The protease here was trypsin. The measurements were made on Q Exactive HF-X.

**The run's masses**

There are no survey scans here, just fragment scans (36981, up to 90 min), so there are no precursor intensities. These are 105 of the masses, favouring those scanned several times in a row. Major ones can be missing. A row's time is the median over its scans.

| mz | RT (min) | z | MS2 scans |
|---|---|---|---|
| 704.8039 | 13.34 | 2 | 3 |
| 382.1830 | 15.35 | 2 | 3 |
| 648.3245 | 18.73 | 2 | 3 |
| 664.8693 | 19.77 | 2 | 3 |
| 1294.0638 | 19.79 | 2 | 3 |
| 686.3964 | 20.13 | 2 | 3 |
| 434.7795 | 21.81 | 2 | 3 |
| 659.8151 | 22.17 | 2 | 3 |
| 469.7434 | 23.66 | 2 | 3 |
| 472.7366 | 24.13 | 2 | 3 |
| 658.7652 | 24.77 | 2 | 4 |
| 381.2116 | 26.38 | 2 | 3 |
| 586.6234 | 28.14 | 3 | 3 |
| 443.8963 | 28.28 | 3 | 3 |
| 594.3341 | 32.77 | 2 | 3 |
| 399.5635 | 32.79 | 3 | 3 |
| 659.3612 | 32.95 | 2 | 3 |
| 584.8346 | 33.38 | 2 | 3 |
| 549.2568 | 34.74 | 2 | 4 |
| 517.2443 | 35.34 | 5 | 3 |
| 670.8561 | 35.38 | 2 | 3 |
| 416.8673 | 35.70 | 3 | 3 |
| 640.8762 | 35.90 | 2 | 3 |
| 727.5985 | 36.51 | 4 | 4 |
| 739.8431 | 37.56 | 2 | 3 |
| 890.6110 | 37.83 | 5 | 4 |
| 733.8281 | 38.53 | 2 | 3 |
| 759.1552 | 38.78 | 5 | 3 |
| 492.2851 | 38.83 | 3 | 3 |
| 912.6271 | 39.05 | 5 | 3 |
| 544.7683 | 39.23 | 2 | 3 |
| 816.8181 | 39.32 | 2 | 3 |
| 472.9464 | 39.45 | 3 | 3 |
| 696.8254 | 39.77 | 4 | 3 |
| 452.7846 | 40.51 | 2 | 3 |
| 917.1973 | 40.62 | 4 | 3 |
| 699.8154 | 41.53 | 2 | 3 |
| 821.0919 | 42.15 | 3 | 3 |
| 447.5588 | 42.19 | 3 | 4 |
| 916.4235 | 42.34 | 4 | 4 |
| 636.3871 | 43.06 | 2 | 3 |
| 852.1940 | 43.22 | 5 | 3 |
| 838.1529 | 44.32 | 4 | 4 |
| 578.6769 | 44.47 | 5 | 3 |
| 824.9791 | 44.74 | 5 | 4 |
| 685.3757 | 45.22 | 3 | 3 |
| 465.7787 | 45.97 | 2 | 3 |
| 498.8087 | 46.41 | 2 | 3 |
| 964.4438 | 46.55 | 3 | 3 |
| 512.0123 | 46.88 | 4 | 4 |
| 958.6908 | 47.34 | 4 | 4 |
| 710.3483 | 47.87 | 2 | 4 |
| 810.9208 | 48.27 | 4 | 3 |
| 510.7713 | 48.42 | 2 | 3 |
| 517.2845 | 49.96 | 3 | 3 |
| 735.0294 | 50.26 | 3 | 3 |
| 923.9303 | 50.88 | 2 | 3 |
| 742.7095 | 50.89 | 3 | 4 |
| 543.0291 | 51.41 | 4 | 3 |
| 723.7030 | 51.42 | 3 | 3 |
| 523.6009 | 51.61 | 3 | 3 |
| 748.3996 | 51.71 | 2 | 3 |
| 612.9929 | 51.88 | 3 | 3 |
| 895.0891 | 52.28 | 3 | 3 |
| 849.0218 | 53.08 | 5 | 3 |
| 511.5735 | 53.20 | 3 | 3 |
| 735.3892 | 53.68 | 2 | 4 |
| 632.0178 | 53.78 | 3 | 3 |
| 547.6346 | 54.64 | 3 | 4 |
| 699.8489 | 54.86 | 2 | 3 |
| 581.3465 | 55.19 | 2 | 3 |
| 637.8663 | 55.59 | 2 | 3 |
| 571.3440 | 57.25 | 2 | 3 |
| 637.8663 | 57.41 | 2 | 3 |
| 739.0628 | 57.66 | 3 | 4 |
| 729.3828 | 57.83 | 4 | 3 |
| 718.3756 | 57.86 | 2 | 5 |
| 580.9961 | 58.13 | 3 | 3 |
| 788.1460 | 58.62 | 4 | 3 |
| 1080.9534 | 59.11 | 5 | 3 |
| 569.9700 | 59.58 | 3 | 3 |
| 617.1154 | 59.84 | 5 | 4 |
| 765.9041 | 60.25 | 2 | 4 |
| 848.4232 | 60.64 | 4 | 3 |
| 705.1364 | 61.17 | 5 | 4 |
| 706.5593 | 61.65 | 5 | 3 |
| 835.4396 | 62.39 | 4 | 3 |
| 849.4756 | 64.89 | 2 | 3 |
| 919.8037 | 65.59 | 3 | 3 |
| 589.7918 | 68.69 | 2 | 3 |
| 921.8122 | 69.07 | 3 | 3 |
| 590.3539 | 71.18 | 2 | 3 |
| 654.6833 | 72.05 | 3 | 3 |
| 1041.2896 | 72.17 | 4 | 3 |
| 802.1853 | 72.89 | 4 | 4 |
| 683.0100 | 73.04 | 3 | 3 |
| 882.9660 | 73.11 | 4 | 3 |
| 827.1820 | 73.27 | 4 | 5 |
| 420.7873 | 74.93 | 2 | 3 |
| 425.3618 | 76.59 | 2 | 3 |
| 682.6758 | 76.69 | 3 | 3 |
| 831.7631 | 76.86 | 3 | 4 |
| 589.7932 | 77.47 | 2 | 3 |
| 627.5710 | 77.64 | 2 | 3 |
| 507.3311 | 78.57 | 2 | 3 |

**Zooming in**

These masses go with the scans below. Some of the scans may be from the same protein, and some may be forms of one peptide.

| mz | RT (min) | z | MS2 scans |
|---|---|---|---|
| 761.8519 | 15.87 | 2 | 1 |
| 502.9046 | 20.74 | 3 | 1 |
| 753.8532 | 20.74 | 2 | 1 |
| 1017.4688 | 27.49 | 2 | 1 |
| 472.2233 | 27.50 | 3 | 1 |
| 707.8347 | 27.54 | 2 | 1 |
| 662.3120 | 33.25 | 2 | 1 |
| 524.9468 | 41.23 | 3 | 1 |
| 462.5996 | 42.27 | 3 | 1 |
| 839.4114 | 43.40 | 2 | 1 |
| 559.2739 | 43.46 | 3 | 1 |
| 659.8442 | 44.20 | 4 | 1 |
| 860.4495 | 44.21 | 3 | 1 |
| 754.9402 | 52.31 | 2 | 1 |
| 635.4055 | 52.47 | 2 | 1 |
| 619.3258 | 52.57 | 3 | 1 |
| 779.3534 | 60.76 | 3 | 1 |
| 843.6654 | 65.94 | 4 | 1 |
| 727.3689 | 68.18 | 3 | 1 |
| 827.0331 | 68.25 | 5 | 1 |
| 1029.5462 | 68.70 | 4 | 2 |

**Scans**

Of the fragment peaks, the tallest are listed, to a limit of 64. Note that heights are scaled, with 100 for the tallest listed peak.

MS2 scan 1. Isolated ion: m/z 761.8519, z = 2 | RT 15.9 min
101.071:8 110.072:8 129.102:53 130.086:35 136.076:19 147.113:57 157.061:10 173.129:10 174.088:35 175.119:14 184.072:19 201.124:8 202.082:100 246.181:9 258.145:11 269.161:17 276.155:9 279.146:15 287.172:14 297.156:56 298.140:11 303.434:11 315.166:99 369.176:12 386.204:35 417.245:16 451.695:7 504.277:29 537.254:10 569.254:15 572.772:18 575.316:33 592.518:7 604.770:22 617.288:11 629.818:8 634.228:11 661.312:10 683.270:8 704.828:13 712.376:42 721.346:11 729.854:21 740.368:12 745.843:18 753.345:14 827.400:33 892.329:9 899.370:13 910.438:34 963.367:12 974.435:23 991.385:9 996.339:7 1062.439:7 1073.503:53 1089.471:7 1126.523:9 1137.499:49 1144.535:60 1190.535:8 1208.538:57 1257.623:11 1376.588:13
Interpretation: NSIAYM[Oxidation]DHASGNVK
ID confidence: 0.99
Annotation: 202.082 b2, 315.166 b3, 1144.535 y11-CH4SO, 1208.538 y11, 147.113 y1, 297.156 b3-H2O, 1073.503 y10-CH4SO, 129.102 y1-H2O, 1137.499 y10, 712.376 y7, 130.086 y1-NH3, 174.088 a2, 386.204 b4, 910.438 y9-CH4SO, 827.400 y8, 575.316 y6, 504.277 y5, 974.435 y9, 604.770 y11++, 729.854 prec-CH4SO++, 184.072 b2-H2O, 136.076 Imm-Y, 572.772 y11-CH4SO++, 417.245 y4, 569.254 y10++, 287.172 a3, 1376.588 b13, 704.828 y13++, 369.176 b4-NH3, 298.140 b3-NH3, 1257.623 y12-CH4SO, 173.129 int SI-CO, 661.312 y12++, 537.254 y10-CH4SO++, 246.181 y2, 1190.535 y11-H2O, 110.072 Imm-H, 201.124 int SI

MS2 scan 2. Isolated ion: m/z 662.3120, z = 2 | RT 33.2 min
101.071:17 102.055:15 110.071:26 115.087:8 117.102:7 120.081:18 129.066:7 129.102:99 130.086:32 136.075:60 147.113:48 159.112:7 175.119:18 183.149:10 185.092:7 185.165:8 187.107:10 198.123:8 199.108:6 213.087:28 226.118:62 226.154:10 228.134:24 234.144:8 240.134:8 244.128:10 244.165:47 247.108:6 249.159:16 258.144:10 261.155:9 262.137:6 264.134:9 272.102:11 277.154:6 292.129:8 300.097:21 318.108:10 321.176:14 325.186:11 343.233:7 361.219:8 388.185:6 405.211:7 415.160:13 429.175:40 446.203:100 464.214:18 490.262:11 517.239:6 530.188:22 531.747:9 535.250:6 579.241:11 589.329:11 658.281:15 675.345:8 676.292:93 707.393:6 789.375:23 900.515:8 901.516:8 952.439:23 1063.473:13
Interpretation: GSVQYLPDW[Oxidation]DK
ID confidence: 0.90
Annotation: 446.203 y3-H2O, 129.102 y1-H2O, 676.292 y5, 226.118 b3-H2O, 136.075 Imm-Y, 147.113 y1, 130.086 y1-NH3, 213.087 int PD, 228.134 int VQ, 952.439 y7, 789.375 y6, 530.188 int PDW[Oxidation]D, 464.214 y3, 101.071 Imm-Q, 249.159 int YL-CO, 658.281 y5-H2O, 1063.473 y8-NH3, 415.160 int PDW[Oxidation], 579.241 y4, 187.107 int SV, 318.108 int DW[Oxidation], 244.128 b3, 531.747 y8-H2O++, 264.134 int QY-CO, 292.129 int QY, 159.112 int SV-CO, 405.211 int QYL, 185.092 int PD-CO, 277.154 int YL, 517.239 b5-H2O, 535.250 b5, 262.137 y2

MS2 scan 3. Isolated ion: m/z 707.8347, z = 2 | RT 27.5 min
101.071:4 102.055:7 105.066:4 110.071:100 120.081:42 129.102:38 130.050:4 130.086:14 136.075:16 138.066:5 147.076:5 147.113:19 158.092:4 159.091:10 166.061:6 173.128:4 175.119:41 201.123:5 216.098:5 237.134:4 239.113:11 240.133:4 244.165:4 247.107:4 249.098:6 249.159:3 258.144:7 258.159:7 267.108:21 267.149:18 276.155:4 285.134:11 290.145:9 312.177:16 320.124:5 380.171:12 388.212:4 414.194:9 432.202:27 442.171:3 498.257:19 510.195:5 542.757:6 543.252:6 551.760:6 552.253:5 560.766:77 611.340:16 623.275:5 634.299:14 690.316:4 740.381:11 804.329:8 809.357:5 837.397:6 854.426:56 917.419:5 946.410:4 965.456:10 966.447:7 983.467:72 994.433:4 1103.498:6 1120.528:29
Interpretation: FFHENEIWHR
ID confidence: 0.99
Annotation: 110.071 Imm-H, 560.766 y8++, 983.467 y7, 854.426 y6, 120.081 Imm-F, 175.119 y1, 1120.528 y8, 432.202 b3, 267.108 int HE, 498.257 y3, 267.149 a2, 611.340 y4, 312.177 y2, 634.299 y9++, 285.134 int FH, 239.113 int HE-CO, 740.381 y5, 965.456 y7-H2O, 159.091 Imm-W, 414.194 b3-H2O, 804.329 b6, 102.055 Imm-E, 966.447 y7-NH3, 551.760 y8-H2O++, 837.397 y6-NH3, 249.098 int HE-H2O, 543.252 int NEIW, 1103.498 b8, 552.253 b8++, 917.419 b7, 510.195 int HENE, 158.092 y1-NH3

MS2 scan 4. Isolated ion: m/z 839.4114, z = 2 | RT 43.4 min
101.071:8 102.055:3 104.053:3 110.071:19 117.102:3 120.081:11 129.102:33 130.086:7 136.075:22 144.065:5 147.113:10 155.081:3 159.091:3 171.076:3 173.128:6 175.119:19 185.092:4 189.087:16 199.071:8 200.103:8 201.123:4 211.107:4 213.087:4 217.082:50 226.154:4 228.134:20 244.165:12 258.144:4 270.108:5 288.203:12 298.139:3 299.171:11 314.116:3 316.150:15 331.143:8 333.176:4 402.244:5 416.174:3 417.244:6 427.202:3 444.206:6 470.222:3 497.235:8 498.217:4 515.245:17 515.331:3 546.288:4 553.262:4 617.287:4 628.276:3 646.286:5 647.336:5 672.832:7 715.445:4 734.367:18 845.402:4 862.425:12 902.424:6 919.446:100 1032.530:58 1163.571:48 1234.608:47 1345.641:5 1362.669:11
Interpretation: SEVQAMLGQSTEELR
ID confidence: 0.99
Annotation: 919.446 y8, 1032.530 y9, 217.082 b2, 1163.571 y10, 1234.608 y11, 228.134 int VQ, 175.119 y1, 734.367 y6, 515.245 b5, 189.087 a2, 316.150 b3, 288.203 y2, 862.425 y7, 1362.669 y12, 299.171 int VQA, 497.235 b5-H2O, 331.143 int QAM, 199.071 b2-H2O, 101.071 Imm-Q, 200.103 int QA, 672.832 y12-H2O++, 444.206 b4, 417.244 y3, 902.424 y8-NH3, 646.286 b6, 1345.641 y12-NH3, 647.336 y5, 546.288 y4, 498.217 b5-NH3, 845.402 y7-NH3, 102.055 Imm-E, 104.053 Imm-M, 298.139 b3-H2O, 628.276 b6-H2O

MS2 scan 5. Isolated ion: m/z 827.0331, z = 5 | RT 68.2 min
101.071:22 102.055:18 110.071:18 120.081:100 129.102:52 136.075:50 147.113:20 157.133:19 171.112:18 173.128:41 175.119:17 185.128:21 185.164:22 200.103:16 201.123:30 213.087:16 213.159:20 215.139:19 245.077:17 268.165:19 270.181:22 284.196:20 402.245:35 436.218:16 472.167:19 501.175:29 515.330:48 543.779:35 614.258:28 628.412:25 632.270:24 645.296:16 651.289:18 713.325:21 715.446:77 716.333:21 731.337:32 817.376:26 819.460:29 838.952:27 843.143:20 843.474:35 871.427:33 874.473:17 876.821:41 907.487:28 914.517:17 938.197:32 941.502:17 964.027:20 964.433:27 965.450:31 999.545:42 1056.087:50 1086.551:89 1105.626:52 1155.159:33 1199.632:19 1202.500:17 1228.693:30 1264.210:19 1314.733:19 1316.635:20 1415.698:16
Interpretation: EM[Oxidation]QGGLVGSDETVALTAFVVIALHHGLAVLPDKNSEQLR
ID confidence: 0.90
Annotation: 120.081 Imm-F, 1086.551 y9, 1105.626 y20++, 1056.087 y19++, 999.545 y18++, 876.821 y24+++, 173.128 int TV-CO, 543.779 y9++, 843.474 y23+++ M+1, 1155.159 y21++, 938.197 y26+++, 731.337 b7, 201.123 int TV, 1228.693 y22++, 501.175 b5-H2O, 819.460 y22+++, 614.258 b6-H2O, 907.487 y16++, 838.952 y15++, 632.270 b6, 185.164 int LV-CO, 101.071 Imm-Q, 270.181 int GLV, 713.325 b7-H2O, 185.128 int AL, 284.196 int VAL, 964.027 y17++, 213.159 int LV, 843.143 y23+++, 1264.210 y23++, 1314.733 y24++, 157.133 int AL-CO, 215.139 int LT, 1199.632 y10, 110.071 Imm-H, 171.112 int GL, 102.055 a1, 914.517 y25+++, 874.473 y7, 1202.500 b12-H2O, 245.077 int DE, 175.119 y1, 213.087 b2-CH4SO

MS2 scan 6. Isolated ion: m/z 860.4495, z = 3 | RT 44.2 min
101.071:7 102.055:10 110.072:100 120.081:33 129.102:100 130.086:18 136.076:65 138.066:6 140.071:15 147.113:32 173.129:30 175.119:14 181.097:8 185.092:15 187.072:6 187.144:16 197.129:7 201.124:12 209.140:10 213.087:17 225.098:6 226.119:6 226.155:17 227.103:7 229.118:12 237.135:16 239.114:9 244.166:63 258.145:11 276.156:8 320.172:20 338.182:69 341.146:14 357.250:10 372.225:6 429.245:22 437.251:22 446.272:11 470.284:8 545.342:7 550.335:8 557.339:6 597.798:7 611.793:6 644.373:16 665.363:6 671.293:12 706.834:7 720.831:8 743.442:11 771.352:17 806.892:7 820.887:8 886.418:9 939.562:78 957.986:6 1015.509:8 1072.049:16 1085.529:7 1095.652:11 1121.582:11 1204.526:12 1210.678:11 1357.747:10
Interpretation: SLHVLDTFDGHFDGVPVVSKGPQK
ID confidence: 0.99
Annotation: 129.102 y1-H2O, 110.072 Imm-H, 939.562 y9, 338.182 b3, 120.081 Imm-F, 147.113 y1, 173.129 a2, 429.245 y4, 437.251 b4, 320.172 b3-H2O, 130.086 y1-NH3, 771.352 b14++, 237.135 int HV, 1072.049 y20++, 644.373 y6, 229.118 int LD, 201.124 b2, 258.145 y2-NH3, 1121.582 y21++, 1210.678 y12, 743.442 y7, 1095.652 y11, 1357.747 y13, 209.140 int HV-CO, 820.887 b15++, 1015.509 y19++, 470.284 y9++, 550.335 b5, 197.129 int VP, 101.071 Imm-Q, 1085.529 b10, 372.225 y3, 557.339 y5, 665.363 b6, 611.793 b11++, 226.119 int PQ, 957.986 y18++

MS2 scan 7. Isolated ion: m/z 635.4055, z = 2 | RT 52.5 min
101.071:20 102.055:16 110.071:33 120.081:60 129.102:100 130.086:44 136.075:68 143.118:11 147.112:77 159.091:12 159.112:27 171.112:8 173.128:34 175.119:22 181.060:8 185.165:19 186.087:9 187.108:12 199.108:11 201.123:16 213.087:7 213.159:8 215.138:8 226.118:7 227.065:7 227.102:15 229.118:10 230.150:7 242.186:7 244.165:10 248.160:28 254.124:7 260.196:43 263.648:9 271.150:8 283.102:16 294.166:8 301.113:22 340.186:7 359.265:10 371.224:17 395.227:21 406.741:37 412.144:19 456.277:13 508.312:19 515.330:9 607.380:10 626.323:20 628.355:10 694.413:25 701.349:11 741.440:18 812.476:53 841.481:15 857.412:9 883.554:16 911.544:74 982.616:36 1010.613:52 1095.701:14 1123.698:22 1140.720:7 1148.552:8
Interpretation: NRPFLIAVVLK
ID confidence: 0.99
Annotation: 129.102 y1-H2O, 147.112 y1, 911.544 b8, 120.081 Imm-F, 812.476 b7, 1010.613 b9, 130.086 y1-NH3, 260.196 y2, 406.741 b7++, 982.616 a9, 1123.698 b10, 185.165 int VL-CO, 741.440 b6, 371.224 b6++, 883.554 a8, 1095.701 a10, 456.277 b8++, 143.118 int AV-CO, 628.355 b5, 359.265 y3, 171.112 int AV, 271.150 b2, 213.159 int VL, 242.186 y2-H2O, 254.124 b2-NH3

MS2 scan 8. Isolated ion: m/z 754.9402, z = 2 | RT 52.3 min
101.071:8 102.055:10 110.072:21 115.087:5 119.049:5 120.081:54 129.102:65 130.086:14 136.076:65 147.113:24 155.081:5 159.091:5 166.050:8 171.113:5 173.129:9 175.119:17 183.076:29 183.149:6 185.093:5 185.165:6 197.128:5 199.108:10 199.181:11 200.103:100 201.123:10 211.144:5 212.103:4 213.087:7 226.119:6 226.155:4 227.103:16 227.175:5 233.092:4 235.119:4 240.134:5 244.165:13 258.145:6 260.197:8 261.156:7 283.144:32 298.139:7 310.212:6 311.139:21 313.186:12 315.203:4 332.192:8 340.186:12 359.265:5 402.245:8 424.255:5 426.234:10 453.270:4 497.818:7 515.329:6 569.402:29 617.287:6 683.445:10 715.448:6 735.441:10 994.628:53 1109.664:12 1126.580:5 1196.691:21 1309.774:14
Interpretation: AQLSDPTLNPLVLK
ID confidence: 0.99
Annotation: 200.103 b2, 129.102 y1-H2O, 994.628 y9, 183.076 b2-NH3, 569.402 y5, 147.113 y1, 1196.691 y11, 130.086 y1-NH3, 1309.774 y12, 1109.664 y10, 313.186 b3, 683.445 y6, 426.234 int PTLN, 101.071 Imm-Q, 260.197 y2, 497.818 y9++, 310.212 int PLV, 424.255 int NPLV, 359.265 y3

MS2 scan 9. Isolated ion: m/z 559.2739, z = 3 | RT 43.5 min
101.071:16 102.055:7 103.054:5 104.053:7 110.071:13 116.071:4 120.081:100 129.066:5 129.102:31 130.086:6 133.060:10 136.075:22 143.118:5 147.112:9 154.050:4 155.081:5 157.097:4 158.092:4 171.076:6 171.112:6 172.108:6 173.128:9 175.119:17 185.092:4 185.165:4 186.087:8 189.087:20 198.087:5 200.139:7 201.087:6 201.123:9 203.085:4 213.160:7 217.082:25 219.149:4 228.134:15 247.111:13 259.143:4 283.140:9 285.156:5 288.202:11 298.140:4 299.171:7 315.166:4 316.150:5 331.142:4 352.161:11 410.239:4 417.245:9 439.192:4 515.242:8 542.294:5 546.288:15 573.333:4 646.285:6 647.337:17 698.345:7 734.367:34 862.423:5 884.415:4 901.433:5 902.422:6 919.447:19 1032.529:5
Interpretation: unassigned

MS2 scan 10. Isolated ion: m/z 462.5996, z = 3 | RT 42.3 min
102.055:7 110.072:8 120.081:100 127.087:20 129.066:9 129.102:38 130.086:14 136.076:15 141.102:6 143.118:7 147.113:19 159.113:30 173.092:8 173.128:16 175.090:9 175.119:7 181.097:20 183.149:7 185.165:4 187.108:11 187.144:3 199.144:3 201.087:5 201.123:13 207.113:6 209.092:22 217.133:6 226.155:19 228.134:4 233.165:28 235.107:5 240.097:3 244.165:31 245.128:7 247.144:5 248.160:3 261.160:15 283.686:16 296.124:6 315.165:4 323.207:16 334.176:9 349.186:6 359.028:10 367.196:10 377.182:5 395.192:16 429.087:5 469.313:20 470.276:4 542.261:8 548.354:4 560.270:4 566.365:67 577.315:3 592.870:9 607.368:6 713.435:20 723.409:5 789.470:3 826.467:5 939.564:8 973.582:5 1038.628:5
Interpretation: EPSVFIFPPKPK
ID confidence: 0.99
Annotation: 120.081 Imm-F, 566.365 y5, 129.102 y1-H2O, 244.165 y2, 159.113 int SV-CO, 233.165 int FI-CO, 209.092 b2-H2O, 713.435 y6, 469.313 y4, 147.113 y1, 226.155 y2-H2O, 323.207 int PPK, 283.686 y5++, 395.192 b4-H2O, 261.160 int FI, 130.086 y1-NH3, 187.108 int SV, 334.176 int SVF, 542.261 b5-H2O, 245.128 int FP, 102.055 a1, 296.124 b3-H2O, 217.133 int FP-CO, 973.582 y8, 247.144 int VF, 470.276 int FPPK, 560.270 b5

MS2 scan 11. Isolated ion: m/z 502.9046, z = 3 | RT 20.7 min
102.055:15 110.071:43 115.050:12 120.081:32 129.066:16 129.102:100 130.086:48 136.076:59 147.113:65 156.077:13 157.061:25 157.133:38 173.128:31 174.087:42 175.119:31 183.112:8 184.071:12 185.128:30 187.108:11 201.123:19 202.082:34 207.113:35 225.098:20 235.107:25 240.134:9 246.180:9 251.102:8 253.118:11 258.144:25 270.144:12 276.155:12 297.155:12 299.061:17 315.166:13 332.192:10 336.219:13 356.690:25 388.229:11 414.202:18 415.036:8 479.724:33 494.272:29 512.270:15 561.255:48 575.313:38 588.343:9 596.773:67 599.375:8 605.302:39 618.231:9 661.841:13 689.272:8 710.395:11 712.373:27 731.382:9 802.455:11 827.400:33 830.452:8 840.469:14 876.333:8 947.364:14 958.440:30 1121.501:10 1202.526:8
Against scan 1, this peptide measures about 16.00 Da lighter. Recurring here: scan 1's b2, b3, y1, y2, y6, y7 and y8. Moved by the same mass, divided by the ion's charge: scan 1's y9 to 958.440, y10 to 1121.501, y10++ to 561.255, y11++ to 596.773.
Interpretation: NSIAYMDHASGNVK
ID confidence: 0.99
Annotation: 129.102 y1-H2O, 596.773 y11++, 147.113 y1, 136.076 Imm-Y, 561.255 y10++, 130.086 y1-NH3, 110.071 Imm-H, 174.087 a2, 157.133 int IA-CO, 575.313 y6, 207.113 int AY-CO, 202.082 b2, 479.724 y9++, 827.400 y8, 173.128 int SI-CO, 185.128 int IA, 958.440 y9, 712.373 y7, 356.690 y7++, 235.107 int AY, 201.123 int SI, 414.202 y8++, 315.166 b3, 297.155 b3-H2O, 184.071 b2-H2O, 1121.501 y10, 246.180 y2, 183.112 int SI-H2O

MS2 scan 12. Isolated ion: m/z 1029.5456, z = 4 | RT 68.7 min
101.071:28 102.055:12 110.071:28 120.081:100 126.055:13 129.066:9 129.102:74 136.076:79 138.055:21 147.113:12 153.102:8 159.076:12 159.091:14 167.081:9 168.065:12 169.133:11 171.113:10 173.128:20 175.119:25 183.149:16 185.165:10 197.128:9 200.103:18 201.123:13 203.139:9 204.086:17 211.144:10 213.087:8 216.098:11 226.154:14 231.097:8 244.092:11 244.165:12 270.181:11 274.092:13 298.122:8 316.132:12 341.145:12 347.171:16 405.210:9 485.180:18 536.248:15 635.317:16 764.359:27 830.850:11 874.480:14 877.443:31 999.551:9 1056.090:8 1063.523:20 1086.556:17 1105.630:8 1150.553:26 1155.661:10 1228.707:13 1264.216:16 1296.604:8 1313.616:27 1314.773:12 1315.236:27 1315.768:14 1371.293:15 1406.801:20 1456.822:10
Against scan 5, this peptide measures about 15.98 Da lighter. Shared peaks include that scan's y1, y7, y9, y18++, y19++, y20++, y22++ and y23++.
Interpretation: EMQGGLVGSDETVALTAFVVIALHHGLAVLPDKNSEQLR
ID confidence: 0.90
Annotation: 120.081 Imm-F, 110.071 Imm-H, 101.071 Imm-Q, 175.119 y1, 1406.801 y26++, 485.180 b5-H2O, 1086.556 y9, 1264.216 y23++, 1371.293 y25++, 874.480 y7, 1228.707 y22++, 102.055 a1, 270.181 int GLV, 999.551 y18++, 1056.090 y19++, 1105.630 y20++

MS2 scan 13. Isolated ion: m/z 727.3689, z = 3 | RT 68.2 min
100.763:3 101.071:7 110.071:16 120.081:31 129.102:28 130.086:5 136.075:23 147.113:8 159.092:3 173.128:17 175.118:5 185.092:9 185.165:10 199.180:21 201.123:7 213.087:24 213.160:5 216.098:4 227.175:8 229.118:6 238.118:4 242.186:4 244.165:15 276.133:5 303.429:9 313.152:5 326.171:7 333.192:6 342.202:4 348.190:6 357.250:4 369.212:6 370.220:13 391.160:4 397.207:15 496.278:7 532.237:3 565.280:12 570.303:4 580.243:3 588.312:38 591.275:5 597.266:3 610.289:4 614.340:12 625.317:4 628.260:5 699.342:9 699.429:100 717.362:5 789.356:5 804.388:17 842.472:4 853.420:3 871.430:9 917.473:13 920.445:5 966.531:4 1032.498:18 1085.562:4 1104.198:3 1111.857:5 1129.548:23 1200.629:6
Interpretation: SIFQDSFLIPDISEPGTWK
ID confidence: 0.99
Annotation: 588.312 y5, 120.081 Imm-F, 129.102 y1-H2O, 1129.548 y10, 1032.498 y9, 173.128 a2, 804.388 y7, 917.473 y8, 565.280 y10++, 699.342 y6-H2O, 147.113 y1, 201.123 b2, 101.071 Imm-Q, 326.171 int IPD, 348.190 b3, 333.192 y2, 130.086 y1-NH3, 920.445 b8-H2O, 591.275 b5, 717.362 y6, 570.303 y5-H2O, 391.160 int FQD, 159.092 Imm-W

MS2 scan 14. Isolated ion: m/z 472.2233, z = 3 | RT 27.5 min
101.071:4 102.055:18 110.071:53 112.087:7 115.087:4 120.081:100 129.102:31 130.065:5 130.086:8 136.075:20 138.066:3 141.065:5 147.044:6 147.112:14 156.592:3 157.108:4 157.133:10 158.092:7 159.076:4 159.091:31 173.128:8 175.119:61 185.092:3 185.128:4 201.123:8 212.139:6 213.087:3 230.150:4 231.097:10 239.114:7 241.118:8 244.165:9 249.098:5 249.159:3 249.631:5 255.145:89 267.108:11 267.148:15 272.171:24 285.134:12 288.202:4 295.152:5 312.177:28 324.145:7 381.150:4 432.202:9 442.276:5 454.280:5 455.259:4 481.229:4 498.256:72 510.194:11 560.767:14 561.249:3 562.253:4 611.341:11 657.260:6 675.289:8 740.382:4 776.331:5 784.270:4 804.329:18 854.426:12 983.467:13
Same neutral mass as scan 3, at another charge and at about the same time. The peaks in common include that scan's y1, y2, y3, y4, y5, y6, y7 and y8++.
Interpretation: FFHENEIWHR
ID confidence: 0.90
Annotation: 120.081 Imm-F, 498.256 y3, 175.119 y1, 110.071 Imm-H, 159.091 Imm-W, 312.177 y2, 804.329 b6, 102.055 Imm-E, 267.148 a2, 560.767 y8++, 983.467 y7, 285.134 int FH, 854.426 y6, 267.108 int HE, 510.194 int HENE, 611.341 y4, 432.202 b3, 675.289 b5, 241.118 y3-NH3++, 112.087 Imm-R-NH3, 158.092 y1-NH3, 324.145 int WH, 239.114 int HE-CO, 249.098 int HE-H2O, 295.152 y2-NH3, 249.631 y3++, 776.331 a6, 481.229 y3-NH3, 381.150 int HEN, 157.108 y1-H2O, 740.382 y5, 561.249 b4, 156.592 y2++

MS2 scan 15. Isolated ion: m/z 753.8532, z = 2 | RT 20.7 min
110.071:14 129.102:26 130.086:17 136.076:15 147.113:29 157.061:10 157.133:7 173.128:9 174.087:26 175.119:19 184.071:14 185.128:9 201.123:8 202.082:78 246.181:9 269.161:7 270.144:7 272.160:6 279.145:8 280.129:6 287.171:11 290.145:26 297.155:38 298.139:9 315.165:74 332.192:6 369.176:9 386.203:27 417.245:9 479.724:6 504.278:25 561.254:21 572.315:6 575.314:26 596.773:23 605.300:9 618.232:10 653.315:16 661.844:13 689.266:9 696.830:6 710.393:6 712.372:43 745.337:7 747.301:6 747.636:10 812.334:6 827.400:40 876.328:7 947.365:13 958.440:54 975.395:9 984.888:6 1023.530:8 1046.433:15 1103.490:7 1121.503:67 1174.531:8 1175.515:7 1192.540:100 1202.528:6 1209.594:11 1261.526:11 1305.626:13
Same neutral mass as scan 11, at another charge and at about the same time. Recurring here: that scan's y6, y7, y8, y9, y9++, y10, y10++ and y11++.
Interpretation: NSIAYMDHASGNVK
ID confidence: 0.99
Annotation: 1192.540 y11, 202.082 b2, 315.165 b3, 1121.503 y10, 958.440 y9, 712.372 y7, 827.400 y8, 297.155 b3-H2O, 147.113 y1, 386.203 b4, 129.102 y1-H2O, 575.314 y6, 174.087 a2, 504.278 y5, 596.773 y11++, 561.254 y10++, 130.086 y1-NH3, 653.315 y12++, 136.076 Imm-Y, 110.071 Imm-H, 184.071 b2-H2O, 1305.626 y12, 1261.526 b12, 287.171 a3, 185.128 int IA, 369.176 b4-NH3, 246.181 y2, 417.245 y4, 298.139 b3-NH3, 173.128 int SI-CO, 1174.531 y11-H2O, 201.123 int SI, 1175.515 y11-NH3, 157.133 int IA-CO, 745.337 prec-NH3++, 1103.490 y10-H2O, 696.830 y13++, 479.724 y9++, 272.160 int SIA

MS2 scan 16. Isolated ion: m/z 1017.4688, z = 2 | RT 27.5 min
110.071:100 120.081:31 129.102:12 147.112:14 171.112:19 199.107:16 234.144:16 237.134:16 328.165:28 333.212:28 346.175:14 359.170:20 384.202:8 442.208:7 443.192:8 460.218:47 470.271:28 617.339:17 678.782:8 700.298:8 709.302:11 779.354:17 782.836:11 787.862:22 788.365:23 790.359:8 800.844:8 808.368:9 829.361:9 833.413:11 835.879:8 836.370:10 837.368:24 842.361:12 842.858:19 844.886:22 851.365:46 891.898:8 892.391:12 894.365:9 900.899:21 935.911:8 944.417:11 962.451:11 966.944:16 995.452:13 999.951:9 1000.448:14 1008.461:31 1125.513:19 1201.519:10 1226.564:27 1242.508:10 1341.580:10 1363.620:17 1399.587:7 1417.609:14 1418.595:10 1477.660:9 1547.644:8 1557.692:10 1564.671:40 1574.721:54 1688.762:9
Interpretation: TPFNPNHTYESEFHVSK
ID confidence: 0.99
Annotation: 110.071 Imm-H, 1574.721 y13, 460.218 b4, 851.365 b14++, 1564.671 b13, 1008.461 prec-H2O++, 120.081 Imm-F, 328.165 b3-H2O, 333.212 y3, 470.271 y4, 1226.564 y10, 788.365 y13++ M+1, 787.862 y13++, 844.886 y14++, 900.899 b15++, 359.170 int PFN, 171.112 a2, 1125.513 y9, 842.858 b14-NH3++, 617.339 y5, 1363.620 y11, 779.354 y13-NH3++, 237.134 int HV, 234.144 y2, 199.107 b2, 966.944 y16++, 1417.609 b12, 147.112 y1, 346.175 b3, 129.102 y1-H2O, 892.391 b8-NH3, 842.361 b14-H2O++, 833.413 y7, 962.451 y8, 782.836 b13++, 709.302 b12++, 944.417 b16++, 836.370 y14-NH3++, 1201.519 b10, 1557.692 y13-NH3, 808.368 b7, 1477.660 y12, 1688.762 y14, 835.879 y14-H2O++, 443.192 b4-NH3, 891.898 b15-H2O++, 790.359 b7-H2O, 384.202 int FHV, 1547.644 b13-NH3, 700.298 b12-H2O++, 1399.587 b12-H2O, 442.208 b4-H2O

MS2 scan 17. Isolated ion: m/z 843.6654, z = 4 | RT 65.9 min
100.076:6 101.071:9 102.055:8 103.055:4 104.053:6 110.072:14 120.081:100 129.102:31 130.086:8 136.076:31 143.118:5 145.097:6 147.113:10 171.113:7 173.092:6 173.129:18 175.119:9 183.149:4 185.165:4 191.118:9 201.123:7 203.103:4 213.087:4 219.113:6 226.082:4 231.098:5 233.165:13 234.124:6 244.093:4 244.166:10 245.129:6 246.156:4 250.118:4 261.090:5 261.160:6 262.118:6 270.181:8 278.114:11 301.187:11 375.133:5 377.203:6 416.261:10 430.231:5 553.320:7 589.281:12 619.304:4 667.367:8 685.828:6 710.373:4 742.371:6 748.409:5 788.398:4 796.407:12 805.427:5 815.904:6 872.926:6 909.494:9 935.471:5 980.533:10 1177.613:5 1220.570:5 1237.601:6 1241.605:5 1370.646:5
Interpretation: FPLYNLGFGNNLNYNFLENM[Oxidation]ALENHGLAR
ID confidence: 0.99
Annotation: 120.081 Imm-F, 136.076 Imm-Y, 110.072 Imm-H, 233.165 int FL-CO, 796.407 y7, 278.114 int YN, 980.533 y9, 416.261 y4, 175.119 y1, 909.494 y8, 102.055 Imm-E, 667.367 y6, 171.113 int LG, 553.320 y5, 742.371 y13++, 685.828 y12++, 234.124 int NF-CO, 1237.601 b11, 261.160 int FL, 262.118 int NF, 104.053 Imm-M, 872.926 y15++, 245.129 b2, 815.904 y14++, 805.427 b7, 143.118 int LG-CO, 748.409 b6, 1370.646 y12, 935.471 b8-NH3, 1241.605 y11, 1220.570 b11-NH3, 1177.613 y11-CH4SO, 246.156 y2, 250.118 int YN-CO, 710.373 y13-CH4SO++, 788.398 b7-NH3, 226.082 int EN-H2O, 244.093 int EN

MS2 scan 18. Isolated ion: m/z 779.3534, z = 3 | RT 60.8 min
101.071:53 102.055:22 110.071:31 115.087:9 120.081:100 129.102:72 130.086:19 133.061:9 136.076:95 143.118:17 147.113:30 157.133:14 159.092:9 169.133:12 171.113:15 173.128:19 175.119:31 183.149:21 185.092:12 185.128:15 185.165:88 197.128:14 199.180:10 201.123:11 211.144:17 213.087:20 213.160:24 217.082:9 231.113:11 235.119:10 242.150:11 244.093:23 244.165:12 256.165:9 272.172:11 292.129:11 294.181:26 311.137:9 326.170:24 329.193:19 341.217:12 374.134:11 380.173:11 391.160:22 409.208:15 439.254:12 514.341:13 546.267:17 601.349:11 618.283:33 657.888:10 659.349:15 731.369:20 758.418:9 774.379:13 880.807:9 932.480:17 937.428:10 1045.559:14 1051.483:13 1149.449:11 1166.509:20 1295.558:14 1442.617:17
Interpretation: VIQFDQYFEDNYDLHDFK
ID confidence: 0.99
Annotation: 120.081 Imm-F, 136.076 Imm-Y, 185.165 a2, 129.102 y1-H2O, 101.071 Imm-Q, 110.071 Imm-H, 147.113 y1, 294.181 y2, 213.160 b2, 244.093 int DQ, 391.160 int QFD, 102.055 Imm-E, 731.369 b6, 1166.509 y9, 130.086 y1-NH3, 1442.617 y11, 546.267 y4, 659.349 y5, 409.208 y3, 1295.558 y10, 1051.483 y8, 774.379 y6, 341.217 b3, 292.129 int QY, 242.150 int IQ, 937.428 y7, 311.137 int YF

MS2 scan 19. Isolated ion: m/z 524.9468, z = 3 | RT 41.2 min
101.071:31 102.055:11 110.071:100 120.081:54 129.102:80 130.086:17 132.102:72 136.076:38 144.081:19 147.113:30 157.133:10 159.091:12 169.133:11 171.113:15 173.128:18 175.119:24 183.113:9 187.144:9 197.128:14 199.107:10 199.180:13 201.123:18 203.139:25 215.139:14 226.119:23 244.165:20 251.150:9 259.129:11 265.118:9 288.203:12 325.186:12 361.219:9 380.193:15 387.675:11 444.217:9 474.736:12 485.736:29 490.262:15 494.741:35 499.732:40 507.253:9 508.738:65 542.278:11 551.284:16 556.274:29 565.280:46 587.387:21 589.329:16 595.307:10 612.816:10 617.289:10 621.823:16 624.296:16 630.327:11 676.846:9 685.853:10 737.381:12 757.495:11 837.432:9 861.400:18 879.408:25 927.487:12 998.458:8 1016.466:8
Interpretation: EIHHSFQHLLQAL
ID confidence: 0.99
Annotation: 110.071 Imm-H, 132.102 y1, 508.738 b8++, 120.081 Imm-F, 565.280 b9++, 499.732 b8-H2O++, 101.071 Imm-Q, 556.274 b9-H2O++, 879.408 b7, 203.139 y2, 861.400 b7-H2O, 621.823 b10++, 380.193 b3, 215.139 a2, 102.055 a1, 259.129 b4++, 685.853 b11++, 612.816 b10-H2O++, 676.846 b11-H2O++, 251.150 int IH, 1016.466 b8, 998.458 b8-H2O

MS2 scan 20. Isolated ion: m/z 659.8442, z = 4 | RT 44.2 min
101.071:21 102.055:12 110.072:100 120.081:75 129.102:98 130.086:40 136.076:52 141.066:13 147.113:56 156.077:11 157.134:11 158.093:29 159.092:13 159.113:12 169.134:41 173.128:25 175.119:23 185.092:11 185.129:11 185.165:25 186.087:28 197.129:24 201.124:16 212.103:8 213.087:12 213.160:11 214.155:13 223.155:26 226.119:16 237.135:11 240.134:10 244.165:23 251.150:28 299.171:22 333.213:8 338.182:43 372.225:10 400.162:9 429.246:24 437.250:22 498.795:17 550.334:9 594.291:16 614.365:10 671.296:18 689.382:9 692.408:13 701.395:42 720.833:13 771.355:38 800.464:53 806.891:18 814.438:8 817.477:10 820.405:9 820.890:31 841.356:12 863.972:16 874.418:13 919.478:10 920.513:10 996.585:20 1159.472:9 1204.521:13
Compared with scan 6, the neutral mass is about 57.02 Da heavier. Recurring here: that scan's b3, b4, b5, b14++, b15++, y1, y3 and y4. Shifted by that mass, divided by the ion's charge: scan 6's y5 to 614.365, y6 to 701.395, y7 to 800.464, y9 to 996.585, y9++ to 498.795.
Interpretation: SLHVLDTFDGHFDGVPVVSK[Carbamidomethyl]GPQK
ID confidence: 0.90
Annotation: 110.072 Imm-H, 129.102 y1-H2O, 120.081 Imm-F, 147.113 y1, 800.464 y7, 338.182 b3, 701.395 y6, 169.134 int VP-CO, 130.086 y1-NH3, 771.355 b14++, 820.890 b15++, 251.150 int LH, 223.155 int LH-CO, 173.128 a2, 185.165 int VL-CO, 197.129 int VP, 429.246 y4, 299.171 y5-NH3++, 437.250 b4, 101.071 Imm-Q, 996.585 y9, 498.795 y9++, 201.124 b2, 226.119 int PQ, 213.160 int VL, 237.135 int HV, 614.365 y5, 372.225 y3, 550.334 b5, 400.162 int HFD

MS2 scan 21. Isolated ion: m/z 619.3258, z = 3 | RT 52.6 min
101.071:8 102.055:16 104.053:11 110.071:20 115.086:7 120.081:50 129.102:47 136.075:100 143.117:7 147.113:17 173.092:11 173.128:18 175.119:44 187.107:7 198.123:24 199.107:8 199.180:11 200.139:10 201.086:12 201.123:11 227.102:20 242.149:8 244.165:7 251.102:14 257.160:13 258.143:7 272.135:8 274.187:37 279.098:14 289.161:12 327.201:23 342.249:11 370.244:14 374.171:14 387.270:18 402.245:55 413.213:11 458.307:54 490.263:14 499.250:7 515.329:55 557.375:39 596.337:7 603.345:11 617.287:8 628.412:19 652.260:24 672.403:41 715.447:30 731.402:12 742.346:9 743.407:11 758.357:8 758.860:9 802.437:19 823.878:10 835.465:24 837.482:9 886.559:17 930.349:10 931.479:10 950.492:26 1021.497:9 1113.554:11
Interpretation: AKGIPEFYDYDVALVR
ID confidence: 0.99
Annotation: 136.075 Imm-Y, 458.307 y4, 175.119 y1, 672.403 y6, 557.375 y5, 274.187 y2, 950.492 y8, 835.465 y7, 652.260 int PEFYD, 227.102 int PE, 387.270 y3, 102.055 Imm-E, 251.102 int YD-CO, 374.171 int PEF, 279.098 int YD, 370.244 b4, 257.160 b3, 743.407 b7, 1113.554 y9, 342.249 a4, 200.139 b2, 1021.497 b9, 199.107 int PE-CO, 596.337 b6

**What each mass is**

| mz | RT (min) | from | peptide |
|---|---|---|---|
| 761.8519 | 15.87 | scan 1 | NSIAYM[Oxidation]DHASGNVK |
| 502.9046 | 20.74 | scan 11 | NSIAYMDHASGNVK |
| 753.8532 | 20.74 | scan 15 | NSIAYMDHASGNVK |
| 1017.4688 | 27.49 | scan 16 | TPFNPNHTYESEFHVSK |
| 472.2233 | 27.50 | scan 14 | FFHENEIWHR |
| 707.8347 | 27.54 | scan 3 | FFHENEIWHR |
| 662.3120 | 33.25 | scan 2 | GSVQYLPDW[Oxidation]DK |
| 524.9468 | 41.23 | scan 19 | EIHHSFQHLLQAL |
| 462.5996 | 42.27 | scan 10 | EPSVFIFPPKPK |
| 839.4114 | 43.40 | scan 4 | SEVQAMLGQSTEELR |
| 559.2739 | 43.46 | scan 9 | unknown |
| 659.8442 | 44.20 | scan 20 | SLHVLDTFDGHFDGVPVVSK[Carbamidomethyl]GPQK |
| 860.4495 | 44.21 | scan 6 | SLHVLDTFDGHFDGVPVVSKGPQK |
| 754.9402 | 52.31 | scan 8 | AQLSDPTLNPLVLK |
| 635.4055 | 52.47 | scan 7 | NRPFLIAVVLK |
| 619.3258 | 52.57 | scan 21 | AKGIPEFYDYDVALVR |
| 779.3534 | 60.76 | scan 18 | VIQFDQYFEDNYDLHDFK |
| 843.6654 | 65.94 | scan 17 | FPLYNLGFGNNLNYNFLENM[Oxidation]ALENHGLAR |
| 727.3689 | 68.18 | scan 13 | SIFQDSFLIPDISEPGTWK |
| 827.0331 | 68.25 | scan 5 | EM[Oxidation]QGGLVGSDETVALTAFVVIALHHGLAVLPDKNSEQLR |
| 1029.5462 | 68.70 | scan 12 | EMQGGLVGSDETVALTAFVVIALHHGLAVLPDKNSEQLR |